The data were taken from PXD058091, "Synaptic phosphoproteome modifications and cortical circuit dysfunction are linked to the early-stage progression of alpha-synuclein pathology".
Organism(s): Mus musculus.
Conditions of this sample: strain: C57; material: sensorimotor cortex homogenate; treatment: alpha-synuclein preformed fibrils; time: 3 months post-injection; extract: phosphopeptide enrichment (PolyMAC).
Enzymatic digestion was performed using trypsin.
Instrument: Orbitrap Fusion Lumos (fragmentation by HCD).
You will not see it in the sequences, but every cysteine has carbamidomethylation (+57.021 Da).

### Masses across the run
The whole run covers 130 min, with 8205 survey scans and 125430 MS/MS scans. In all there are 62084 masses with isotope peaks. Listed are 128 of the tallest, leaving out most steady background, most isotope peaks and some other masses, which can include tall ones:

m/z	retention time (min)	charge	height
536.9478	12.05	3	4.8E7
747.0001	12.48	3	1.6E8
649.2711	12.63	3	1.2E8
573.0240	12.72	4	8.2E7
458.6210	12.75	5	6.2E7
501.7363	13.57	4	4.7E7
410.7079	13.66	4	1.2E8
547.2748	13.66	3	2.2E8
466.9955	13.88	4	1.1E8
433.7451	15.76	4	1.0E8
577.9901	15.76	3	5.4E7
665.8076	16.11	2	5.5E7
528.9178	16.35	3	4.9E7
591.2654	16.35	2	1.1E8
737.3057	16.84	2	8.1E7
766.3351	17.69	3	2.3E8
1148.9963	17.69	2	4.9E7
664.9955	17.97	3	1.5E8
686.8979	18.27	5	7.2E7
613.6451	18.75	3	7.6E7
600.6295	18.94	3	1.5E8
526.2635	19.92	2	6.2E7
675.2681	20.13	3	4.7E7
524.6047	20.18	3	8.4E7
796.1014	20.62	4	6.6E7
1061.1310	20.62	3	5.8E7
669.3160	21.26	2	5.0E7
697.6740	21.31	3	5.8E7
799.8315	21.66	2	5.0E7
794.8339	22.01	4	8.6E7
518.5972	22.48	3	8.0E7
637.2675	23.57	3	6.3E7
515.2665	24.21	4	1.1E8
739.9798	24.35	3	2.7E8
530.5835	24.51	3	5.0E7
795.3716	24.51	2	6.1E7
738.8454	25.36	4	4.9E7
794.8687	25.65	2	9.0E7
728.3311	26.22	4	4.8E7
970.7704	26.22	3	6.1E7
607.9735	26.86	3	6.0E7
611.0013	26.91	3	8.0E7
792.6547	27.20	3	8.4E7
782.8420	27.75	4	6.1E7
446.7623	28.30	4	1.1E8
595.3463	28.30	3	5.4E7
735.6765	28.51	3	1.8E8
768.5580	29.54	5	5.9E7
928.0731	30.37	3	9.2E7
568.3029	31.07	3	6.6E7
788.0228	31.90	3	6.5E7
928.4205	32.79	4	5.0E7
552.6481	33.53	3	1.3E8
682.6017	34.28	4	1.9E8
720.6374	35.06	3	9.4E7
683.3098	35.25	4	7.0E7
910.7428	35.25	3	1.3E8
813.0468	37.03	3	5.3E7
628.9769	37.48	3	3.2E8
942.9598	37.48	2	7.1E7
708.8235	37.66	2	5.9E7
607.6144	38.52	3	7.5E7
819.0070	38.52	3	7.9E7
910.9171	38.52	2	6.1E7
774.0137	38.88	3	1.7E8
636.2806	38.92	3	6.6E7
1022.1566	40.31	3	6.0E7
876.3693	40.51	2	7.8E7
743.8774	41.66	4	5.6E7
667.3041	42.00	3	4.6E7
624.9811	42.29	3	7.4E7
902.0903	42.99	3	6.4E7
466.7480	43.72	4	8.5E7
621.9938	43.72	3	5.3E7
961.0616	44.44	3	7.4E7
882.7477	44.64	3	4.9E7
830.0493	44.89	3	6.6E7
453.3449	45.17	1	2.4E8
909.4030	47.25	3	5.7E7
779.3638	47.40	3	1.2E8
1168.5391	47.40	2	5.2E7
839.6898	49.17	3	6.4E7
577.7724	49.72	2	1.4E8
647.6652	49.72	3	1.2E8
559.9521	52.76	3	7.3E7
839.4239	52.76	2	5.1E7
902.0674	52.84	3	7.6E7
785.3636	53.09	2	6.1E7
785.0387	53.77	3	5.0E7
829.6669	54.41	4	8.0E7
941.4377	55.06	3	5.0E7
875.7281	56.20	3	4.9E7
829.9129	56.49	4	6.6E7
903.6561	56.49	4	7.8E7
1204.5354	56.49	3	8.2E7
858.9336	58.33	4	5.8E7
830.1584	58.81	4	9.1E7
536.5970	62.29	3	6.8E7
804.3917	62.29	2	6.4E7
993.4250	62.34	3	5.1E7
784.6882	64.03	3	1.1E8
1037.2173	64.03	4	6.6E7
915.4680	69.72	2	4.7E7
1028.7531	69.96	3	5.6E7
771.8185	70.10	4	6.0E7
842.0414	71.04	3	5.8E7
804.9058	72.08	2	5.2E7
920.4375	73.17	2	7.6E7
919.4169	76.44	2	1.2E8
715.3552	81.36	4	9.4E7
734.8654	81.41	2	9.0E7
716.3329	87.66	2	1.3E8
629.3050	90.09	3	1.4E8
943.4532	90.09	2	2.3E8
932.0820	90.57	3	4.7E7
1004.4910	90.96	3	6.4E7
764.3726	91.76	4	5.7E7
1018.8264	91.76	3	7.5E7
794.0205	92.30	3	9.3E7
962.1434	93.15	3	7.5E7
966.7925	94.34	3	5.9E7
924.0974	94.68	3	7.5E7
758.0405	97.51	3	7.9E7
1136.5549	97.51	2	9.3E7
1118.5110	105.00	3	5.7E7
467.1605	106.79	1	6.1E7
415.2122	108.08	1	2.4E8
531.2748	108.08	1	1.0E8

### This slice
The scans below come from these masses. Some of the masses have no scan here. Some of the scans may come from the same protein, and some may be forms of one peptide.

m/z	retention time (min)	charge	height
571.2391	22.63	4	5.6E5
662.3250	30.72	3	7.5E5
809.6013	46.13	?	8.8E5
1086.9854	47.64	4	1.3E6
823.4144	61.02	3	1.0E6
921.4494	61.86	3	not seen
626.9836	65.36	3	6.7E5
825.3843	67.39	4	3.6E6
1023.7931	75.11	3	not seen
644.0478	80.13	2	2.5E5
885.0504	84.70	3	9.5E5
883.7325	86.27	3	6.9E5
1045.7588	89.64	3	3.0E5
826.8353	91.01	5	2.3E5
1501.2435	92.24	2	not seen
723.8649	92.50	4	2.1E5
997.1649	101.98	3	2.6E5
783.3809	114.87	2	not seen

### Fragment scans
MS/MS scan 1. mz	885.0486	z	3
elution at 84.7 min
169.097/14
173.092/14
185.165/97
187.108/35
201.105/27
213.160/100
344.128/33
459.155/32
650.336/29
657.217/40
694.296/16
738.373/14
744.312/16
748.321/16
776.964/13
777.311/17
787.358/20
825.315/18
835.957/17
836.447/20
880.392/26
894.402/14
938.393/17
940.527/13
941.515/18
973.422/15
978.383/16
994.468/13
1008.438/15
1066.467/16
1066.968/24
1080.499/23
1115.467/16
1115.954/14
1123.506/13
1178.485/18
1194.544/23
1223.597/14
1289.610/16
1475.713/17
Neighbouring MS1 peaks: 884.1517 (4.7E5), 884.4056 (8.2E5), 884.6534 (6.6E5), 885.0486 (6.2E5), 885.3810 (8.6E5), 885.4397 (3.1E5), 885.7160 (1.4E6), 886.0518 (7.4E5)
Ion assignments: 187.11 y2, 748.32 y6, 978.38 y8, 1178.49 y10, 787.36 y14^2, 213.16 b2, 169.10 y2-H2O, 650.34 y6-H3PO4, 880.39 y8-H3PO4, 1080.50 y10-H3PO4, 1194.54 y11-H3PO4, 694.30 y12-H2O^2, 1475.71 y14-H3PO4, 738.37 y14-H3PO4^2, 1115.47 y20-H3PO4^2, 185.17 a2, 344.13 int(PMD), 459.16 int(PMDD)
Matches:
1) LVLPMDDS[+79.9663]EPALNSLDDTRHS[+79.9663]PA - 80%
2) LVLPMDDS[+79.9663]EPALNSLDDT[+79.9663]RHSPA - 10%
Source protein: Sodium/hydrogen exchanger 6 (Slc9a6, A1L3P4)

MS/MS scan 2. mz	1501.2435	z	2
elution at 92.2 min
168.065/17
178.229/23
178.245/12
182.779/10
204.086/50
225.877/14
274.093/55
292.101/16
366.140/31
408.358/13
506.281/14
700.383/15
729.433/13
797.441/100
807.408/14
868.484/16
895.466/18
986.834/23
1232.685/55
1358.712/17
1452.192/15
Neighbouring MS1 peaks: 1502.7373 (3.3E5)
Ion assignments: 506.28 y4, 700.38 y6, 797.44 y7, 868.48 y8, 1232.69 y12, 895.47 b8, 1358.71 y14-H3PO4
Matches:
1) ALELEPLELEGS[+79.9663]LAGS[+79.9663]PPGLAPPPPPHR - 90%
Source protein: Proline-rich protein 7 (Prr7, Q3V0I2)

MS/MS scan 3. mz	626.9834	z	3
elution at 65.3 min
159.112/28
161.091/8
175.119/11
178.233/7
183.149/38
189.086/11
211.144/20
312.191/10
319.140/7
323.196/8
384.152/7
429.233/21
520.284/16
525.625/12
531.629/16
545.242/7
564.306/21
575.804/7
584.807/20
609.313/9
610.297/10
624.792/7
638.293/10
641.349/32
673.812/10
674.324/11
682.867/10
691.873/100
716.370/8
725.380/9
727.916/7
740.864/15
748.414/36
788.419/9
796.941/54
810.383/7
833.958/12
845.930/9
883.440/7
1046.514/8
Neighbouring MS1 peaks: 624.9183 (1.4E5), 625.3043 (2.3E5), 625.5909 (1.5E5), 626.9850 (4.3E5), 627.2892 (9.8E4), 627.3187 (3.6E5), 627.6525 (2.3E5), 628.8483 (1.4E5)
Ion assignments: 175.12 y1, 323.20 y5^2, 429.23 y7^2, 740.86 y12^2, 845.93 y14^2, 189.09 b2, 520.28 y9-H3PO4^2, 584.81 y10-H3PO4^2, 624.79 y10-H2O^2, 641.35 y11-H3PO4^2, 691.87 y12-H3PO4^2, 748.41 y13-H3PO4^2, 796.94 y14-H3PO4^2, 161.09 a2, 183.15 int(PL-CO), 211.14 int(PL), 312.19 int(TPL)
Matches:
1) STPLTLEIS[+79.9663]PDNSLRR - 99%
Source protein: E3 ubiquitin-protein ligase PDZRN3 (Pdzrn3, Q69ZS0)

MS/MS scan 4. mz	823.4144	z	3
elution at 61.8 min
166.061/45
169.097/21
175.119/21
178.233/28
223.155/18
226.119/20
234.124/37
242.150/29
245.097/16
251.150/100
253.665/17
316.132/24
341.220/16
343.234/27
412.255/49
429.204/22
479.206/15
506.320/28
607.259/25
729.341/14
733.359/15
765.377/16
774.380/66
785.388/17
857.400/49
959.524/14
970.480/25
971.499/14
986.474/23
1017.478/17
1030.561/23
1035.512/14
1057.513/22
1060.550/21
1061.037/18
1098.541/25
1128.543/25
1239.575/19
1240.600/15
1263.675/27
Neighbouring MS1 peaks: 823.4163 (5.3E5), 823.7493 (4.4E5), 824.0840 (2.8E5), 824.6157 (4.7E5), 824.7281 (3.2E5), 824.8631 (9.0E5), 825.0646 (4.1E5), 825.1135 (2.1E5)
Ion assignments: no ion series assigned
Matches: unidentified

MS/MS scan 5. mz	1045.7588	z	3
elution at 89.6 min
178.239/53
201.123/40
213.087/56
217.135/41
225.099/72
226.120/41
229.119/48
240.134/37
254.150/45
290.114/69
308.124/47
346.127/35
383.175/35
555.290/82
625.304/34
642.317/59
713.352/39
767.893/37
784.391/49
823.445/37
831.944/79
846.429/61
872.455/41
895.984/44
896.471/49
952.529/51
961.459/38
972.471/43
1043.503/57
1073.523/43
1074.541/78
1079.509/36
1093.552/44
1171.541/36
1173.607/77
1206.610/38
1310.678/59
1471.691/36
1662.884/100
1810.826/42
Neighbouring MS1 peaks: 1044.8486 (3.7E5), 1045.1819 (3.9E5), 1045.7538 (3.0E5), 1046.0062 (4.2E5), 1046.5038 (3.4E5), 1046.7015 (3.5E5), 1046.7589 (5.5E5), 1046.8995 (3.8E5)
Ion assignments: no ion series assigned
Matches: no confident match

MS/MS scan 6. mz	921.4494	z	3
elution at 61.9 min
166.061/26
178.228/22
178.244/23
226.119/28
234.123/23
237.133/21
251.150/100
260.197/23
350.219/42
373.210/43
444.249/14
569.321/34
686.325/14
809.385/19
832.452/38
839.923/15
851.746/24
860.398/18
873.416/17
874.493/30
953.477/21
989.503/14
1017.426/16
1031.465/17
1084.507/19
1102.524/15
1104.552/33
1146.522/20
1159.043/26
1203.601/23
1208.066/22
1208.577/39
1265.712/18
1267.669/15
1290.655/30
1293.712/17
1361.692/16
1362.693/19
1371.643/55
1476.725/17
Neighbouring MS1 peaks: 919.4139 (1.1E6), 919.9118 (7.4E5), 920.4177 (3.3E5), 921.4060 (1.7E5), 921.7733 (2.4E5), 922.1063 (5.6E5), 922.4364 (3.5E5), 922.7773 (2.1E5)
Ion assignments: 373.21 y3, 444.25 y4, 860.40 y8, 1146.52 y11, 1371.64 y13, 686.33 y13^2, 839.92 y16^2, 569.32 b5, 1084.51 b10, 832.45 b8-H3PO4, 1293.71 b13-H3PO4
Matches:
1) MPALRPPS[+79.9663]PGPPLPQASQEEGTAPEK - 90%
Source protein: Sterol regulatory element-binding protein cleavage-activating protein (Scap, Q6GQT6)

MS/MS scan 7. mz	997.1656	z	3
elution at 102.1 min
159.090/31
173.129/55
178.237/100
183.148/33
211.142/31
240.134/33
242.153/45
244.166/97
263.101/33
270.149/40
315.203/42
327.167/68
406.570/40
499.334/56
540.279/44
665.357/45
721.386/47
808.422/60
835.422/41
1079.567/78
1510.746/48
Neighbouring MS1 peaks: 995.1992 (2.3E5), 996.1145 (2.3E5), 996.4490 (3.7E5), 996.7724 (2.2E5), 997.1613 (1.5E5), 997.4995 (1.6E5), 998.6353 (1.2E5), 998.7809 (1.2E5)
Ion assignments: 244.17 y2, 315.20 y3, 721.39 y7, 808.42 y8, 1079.57 y11, 242.15 b3, 665.36 b8-H3PO4
Matches:
1) LGAPISS[+79.9663]GLSDLFDLTSGVGTLSGSYVAPK - 15%
2) LGAPIS[+79.9663]SGLSDLFDLTSGVGTLSGSYVAPK - 15%
3) LGAPISSGLSDLFDLTS[+79.9663]GVGTLSGSYVAPK - 15%
4) LGAPISSGLSDLFDLT[+79.9663]SGVGTLSGSYVAPK - 10%
Source protein: AP-1 complex subunit beta-1 (Ap1b1, O35643), if the peptide is right

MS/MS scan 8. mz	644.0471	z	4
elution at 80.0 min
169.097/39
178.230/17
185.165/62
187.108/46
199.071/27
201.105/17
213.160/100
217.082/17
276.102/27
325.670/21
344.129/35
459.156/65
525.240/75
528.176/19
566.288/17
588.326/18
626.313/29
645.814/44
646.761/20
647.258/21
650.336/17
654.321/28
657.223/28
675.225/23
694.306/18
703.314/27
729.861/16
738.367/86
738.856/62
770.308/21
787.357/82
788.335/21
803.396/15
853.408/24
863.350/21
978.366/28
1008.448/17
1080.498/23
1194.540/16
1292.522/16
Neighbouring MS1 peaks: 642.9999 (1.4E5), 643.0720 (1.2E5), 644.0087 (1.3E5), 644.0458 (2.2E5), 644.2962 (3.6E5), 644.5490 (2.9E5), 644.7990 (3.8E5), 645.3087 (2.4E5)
Ion assignments: 187.11 y2, 647.26 y5, 863.35 y7, 978.37 y8, 1292.52 y11, 646.76 y11^2, 703.31 y12^2, 787.36 y14^2, 525.24 y14^3, 213.16 b2, 169.10 y2-H2O, 650.34 y6-H3PO4, 325.67 y6-H3PO4^2, 1080.50 y10-H3PO4, 1194.54 y11-H3PO4, 654.32 y12-H3PO4^2, 694.31 y12-H2O^2, 738.37 y14-H3PO4^2, 853.41 b8-H2O, 185.17 a2, 199.07 int(SE-H2O), 217.08 int(SE), 344.13 int(PMD), 459.16 int(PMDD), 675.23 int(PMDDSE)
Matches:
1) LVLPMDDSEPALNSLDDTRHS[+79.9663]PA - 85%
2) LVLPMDDSEPALNSLDDT[+79.9663]RHSPA - 5%
Source protein: Sodium/hydrogen exchanger 6 (Slc9a6, A1L3P4)

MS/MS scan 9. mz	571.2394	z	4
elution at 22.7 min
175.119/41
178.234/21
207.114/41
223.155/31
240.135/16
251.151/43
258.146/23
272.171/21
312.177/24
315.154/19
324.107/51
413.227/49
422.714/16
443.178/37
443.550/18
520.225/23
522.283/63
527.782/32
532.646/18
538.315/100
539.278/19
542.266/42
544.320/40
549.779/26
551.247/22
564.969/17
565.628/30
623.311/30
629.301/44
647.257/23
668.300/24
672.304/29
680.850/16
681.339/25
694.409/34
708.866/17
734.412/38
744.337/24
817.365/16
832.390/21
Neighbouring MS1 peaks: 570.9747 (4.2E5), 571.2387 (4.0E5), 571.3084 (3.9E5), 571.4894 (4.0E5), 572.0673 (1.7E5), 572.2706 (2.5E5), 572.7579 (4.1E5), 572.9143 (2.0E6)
Ion assignments: 175.12 y1, 312.18 y2, 413.23 y3, 207.11 y3^2, 542.27 y4, 629.30 y5, 315.15 y5^2, 744.34 y6, 817.37 y14^2, 251.15 b2, 647.26 b10^2, 551.25 b5-H3PO4, 223.16 a2
Matches:
1) HLACS[+79.9663]PERFDASSDSETHR - 98%
Source protein: Centrosomal protein of 97 kDa (Cep97, Q9CZ62)

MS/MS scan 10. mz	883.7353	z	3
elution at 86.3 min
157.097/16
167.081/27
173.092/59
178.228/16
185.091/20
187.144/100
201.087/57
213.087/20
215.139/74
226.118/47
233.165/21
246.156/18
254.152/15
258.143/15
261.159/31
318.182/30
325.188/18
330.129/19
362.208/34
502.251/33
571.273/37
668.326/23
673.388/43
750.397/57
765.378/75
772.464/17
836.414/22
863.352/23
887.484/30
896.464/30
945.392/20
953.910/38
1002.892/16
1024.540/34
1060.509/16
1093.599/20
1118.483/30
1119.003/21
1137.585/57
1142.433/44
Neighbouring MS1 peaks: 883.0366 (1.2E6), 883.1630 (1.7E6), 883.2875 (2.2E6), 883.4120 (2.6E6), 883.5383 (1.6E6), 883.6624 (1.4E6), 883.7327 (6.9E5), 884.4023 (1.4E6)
Ion assignments: 502.25 y4, 863.35 y7, 1002.89 y17^2, 215.14 b2, 362.21 b3, 258.14 y2-H2O, 571.27 y5-H3PO4, 668.33 y6-H3PO4, 765.38 y7-H3PO4, 836.41 y8-H3PO4, 1060.51 y10-H3PO4, 953.91 y17-H3PO4^2, 187.14 a2, 318.18 int(FLG)
Matches:
1) TLFLGIPDENFEDHSAPPS[+79.9663]PEEK - 90%
Source protein: Mitogen-activated protein kinase kinase kinase 5 (Map3k5, O35099)

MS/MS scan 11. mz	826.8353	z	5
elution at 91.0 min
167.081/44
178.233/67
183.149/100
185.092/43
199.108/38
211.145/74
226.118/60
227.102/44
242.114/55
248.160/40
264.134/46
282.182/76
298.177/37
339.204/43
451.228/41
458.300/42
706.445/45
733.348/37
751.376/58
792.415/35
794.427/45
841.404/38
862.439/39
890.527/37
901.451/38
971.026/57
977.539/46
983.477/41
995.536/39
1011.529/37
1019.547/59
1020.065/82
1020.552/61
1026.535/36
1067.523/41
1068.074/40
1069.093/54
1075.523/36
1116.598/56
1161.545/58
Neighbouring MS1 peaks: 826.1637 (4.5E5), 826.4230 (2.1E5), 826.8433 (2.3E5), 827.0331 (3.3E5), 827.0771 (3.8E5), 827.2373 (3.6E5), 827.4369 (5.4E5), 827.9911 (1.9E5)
Ion assignments: 248.16 y2, 458.30 y4, 890.53 y8, 794.43 y14^2, 971.03 y17^2, 1019.55 y18^2, 1068.07 y19^2, 1116.60 y20^2, 792.42 y37^5
Matches:
1) TAPLAPLQN[+0.9840]GPS[+79.9663]LASKPSSPPPPQQFVVQHSLFATPITK - 35%
2) TAPLAPLQNGPSLASKPSS[+79.9663]PPPPQQFVVQHSLFATPITK at M+1 - 10%
3) TAPLAPLQNGPS[+79.9663]LASKPSSPPPPQQFVVQHSLFATPITK at M+1 - 5%
Source protein: Myocardin-related transcription factor B (Mrtfb, P59759), if the peptide is right

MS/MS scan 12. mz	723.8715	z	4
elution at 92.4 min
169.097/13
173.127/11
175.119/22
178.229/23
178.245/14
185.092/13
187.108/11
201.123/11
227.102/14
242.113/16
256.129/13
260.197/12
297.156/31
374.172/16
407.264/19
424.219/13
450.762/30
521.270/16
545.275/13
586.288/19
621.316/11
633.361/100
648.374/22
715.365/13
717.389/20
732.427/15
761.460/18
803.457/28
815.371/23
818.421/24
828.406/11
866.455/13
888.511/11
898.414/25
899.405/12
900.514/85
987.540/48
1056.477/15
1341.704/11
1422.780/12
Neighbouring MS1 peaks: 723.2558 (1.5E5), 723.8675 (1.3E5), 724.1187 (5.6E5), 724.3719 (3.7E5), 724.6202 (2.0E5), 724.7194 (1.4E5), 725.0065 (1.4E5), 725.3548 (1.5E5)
Ion assignments: 260.20 y2, 407.26 y3, 633.36 y5, 732.43 y6, 803.46 y7, 900.51 y8, 450.76 y8^2, 987.54 y9, 187.11 b2, 815.37 b8, 169.10 b2-H2O, 424.22 b5-H3PO4, 521.27 b6-H3PO4, 717.39 b8-H3PO4, 898.41 b9-H2O, 1056.48 b11-H2O, 173.13 int(VT-CO), 185.09 int(SP), 201.12 int(VT), 227.10 int(PE), 256.13 int(SPA), 297.16 int(PAQ), 374.17 int(PEF)
Matches:
1) VSAS[+79.9663]PPPVTASTPAQFTSVSPAVPEFLK - 85%
Source protein: Myocardin-related transcription factor B (Mrtfb, P59759)

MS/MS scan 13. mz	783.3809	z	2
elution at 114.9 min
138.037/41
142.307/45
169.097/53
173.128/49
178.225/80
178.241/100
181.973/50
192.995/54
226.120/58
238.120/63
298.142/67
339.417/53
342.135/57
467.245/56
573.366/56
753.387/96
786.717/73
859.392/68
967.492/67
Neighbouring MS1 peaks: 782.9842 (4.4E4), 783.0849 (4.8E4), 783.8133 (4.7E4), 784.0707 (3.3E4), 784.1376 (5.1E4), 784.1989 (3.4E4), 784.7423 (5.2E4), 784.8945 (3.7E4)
Ion assignments: no ion series assigned
Matches: unidentified

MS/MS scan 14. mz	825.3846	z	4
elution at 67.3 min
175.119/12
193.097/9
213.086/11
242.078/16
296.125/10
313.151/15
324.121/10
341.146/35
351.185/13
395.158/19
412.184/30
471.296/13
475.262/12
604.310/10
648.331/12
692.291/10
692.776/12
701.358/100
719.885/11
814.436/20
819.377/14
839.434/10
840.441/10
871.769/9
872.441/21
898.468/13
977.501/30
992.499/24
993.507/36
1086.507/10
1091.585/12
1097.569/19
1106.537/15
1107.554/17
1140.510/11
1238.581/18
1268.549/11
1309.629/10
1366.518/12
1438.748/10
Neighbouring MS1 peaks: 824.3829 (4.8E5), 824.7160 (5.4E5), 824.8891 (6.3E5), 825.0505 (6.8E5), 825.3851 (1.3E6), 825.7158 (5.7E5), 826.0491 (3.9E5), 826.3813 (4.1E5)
Ion assignments: 175.12 y1, 1268.55 y14, 692.29 y15^2
Matches:
1) [+42.0106]-RNRHGSGTACFLFVGRGDM[+15.9949]AAAPAAAGAGAS[+79.9663]R - 35%
2) [+42.0106]-RNRHGS[+79.9663]GTACFLFVGRGDM[+15.9949]AAAPAAAGAGASR - 5%
Source protein: MFLJ00177 protein (Trpc4ap, Q571F0), if the peptide is right

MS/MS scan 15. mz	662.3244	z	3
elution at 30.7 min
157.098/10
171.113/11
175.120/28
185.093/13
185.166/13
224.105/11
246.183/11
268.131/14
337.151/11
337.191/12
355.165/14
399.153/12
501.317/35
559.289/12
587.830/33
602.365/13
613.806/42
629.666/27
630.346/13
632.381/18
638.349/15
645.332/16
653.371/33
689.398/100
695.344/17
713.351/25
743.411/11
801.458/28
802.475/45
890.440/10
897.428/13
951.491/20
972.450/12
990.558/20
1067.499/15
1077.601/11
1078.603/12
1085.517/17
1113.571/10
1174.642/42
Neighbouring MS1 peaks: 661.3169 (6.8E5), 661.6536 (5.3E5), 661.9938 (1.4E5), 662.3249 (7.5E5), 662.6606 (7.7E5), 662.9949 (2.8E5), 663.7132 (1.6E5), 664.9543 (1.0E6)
Ion assignments: 175.12 y1, 501.32 y4, 602.37 y5, 689.40 y6, 802.48 y7, 990.56 y9, 1077.60 y10, 1174.64 y11, 587.83 y11^2, 638.35 y12^2, 185.09 b2, 268.13 b3-H2O, 355.17 b4-H3PO4, 713.35 b8-H3PO4, 897.43 b10-H3PO4, 1085.52 b12-H3PO4, 157.10 a2, 629.67 prec-H3PO4^3, 171.11 int(VA), 1078.60 y10 13C
Matches:
1) SPTS[+79.9663]SVATPSSTISTPTKR - 35%
2) SPTSS[+79.9663]VATPSSTISTPTKR - 30%
3) SPT[+79.9663]SSVATPSSTISTPTKR - 25%
4) S[+79.9663]PTSSVATPSSTISTPTKR - 10%
Source protein: Connector enhancer of kinase suppressor of ras 2 (Cnksr2, Q80YA9)

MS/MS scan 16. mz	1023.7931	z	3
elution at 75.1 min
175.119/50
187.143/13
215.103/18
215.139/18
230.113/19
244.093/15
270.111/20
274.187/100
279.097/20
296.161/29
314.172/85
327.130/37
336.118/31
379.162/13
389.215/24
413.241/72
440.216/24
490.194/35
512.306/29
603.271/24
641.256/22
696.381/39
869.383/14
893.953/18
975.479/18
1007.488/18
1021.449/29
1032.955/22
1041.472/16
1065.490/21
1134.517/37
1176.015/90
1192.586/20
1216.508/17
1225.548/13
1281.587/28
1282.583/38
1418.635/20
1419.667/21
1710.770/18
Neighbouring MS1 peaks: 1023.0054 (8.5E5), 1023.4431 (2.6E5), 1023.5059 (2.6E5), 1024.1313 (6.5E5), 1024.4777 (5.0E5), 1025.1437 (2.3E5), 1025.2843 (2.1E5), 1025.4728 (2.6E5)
Ion assignments: 175.12 y1, 274.19 y2, 389.22 y3, 1134.52 y9, 1281.59 y10, 1418.64 y11, 279.10 b2, 336.12 b3, 490.19 b5-H2O, 603.27 b6-H2O, 230.11 int(GAT), 244.09 int(DGA), 270.11 int(PGD), 1282.58 y10 13C
Matches:
1) YDGATIVPGDQGADYQHFIQQCTDDVR - 90%
Source protein: Coactosin-like protein (Cotl1, Q9CQI6)

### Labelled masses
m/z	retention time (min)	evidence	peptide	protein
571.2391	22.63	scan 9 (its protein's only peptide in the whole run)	HLACS[+79.9663]PERFDASSDSETHR	Cep97 (rests on one peptide)
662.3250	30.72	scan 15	SPTS[+79.9663]SVATPSSTISTPTKR (site uncertain)	Cnksr2
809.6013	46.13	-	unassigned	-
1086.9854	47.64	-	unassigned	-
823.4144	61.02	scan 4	unassigned	-
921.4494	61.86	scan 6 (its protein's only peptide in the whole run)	MPALRPPS[+79.9663]PGPPLPQASQEEGTAPEK	Scap (rests on one peptide)
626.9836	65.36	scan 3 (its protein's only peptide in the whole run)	STPLTLEIS[+79.9663]PDNSLRR	Pdzrn3 (rests on one peptide)
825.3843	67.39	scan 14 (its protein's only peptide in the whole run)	[+42.0106]-RNRHGSGTACFLFVGRGDM[+15.9949]AAAPAAAGAGAS[+79.9663]R (only a guess)	Trpc4ap, if the peptide is right (rests on one peptide)
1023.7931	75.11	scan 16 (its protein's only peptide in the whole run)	YDGATIVPGDQGADYQHFIQQCTDDVR	Cotl1 (rests on one peptide)
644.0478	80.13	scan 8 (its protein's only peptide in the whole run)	LVLPMDDSEPALNSLDDTRHS[+79.9663]PA (site uncertain)	Slc9a6 (rests on one peptide)
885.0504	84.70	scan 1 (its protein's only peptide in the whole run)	LVLPMDDS[+79.9663]EPALNSLDDTRHS[+79.9663]PA (site uncertain)	Slc9a6 (rests on one peptide)
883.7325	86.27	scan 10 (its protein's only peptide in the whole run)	TLFLGIPDENFEDHSAPPS[+79.9663]PEEK	Map3k5 (rests on one peptide)
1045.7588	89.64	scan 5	unassigned	-
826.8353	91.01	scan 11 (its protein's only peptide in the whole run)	TAPLAPLQN[+0.9840]GPS[+79.9663]LASKPSSPPPPQQFVVQHSLFATPITK (only a guess)	Mrtfb, if the peptide is right (rests on one peptide)
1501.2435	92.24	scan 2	ALELEPLELEGS[+79.9663]LAGS[+79.9663]PPGLAPPPPPHR	Prr7
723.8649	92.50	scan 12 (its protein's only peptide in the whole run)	VSAS[+79.9663]PPPVTASTPAQFTSVSPAVPEFLK	Mrtfb (rests on one peptide)
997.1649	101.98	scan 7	LGAPISS[+79.9663]GLSDLFDLTSGVGTLSGSYVAPK (only a guess)	Ap1b1, if the peptide is right
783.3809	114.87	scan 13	unassigned	-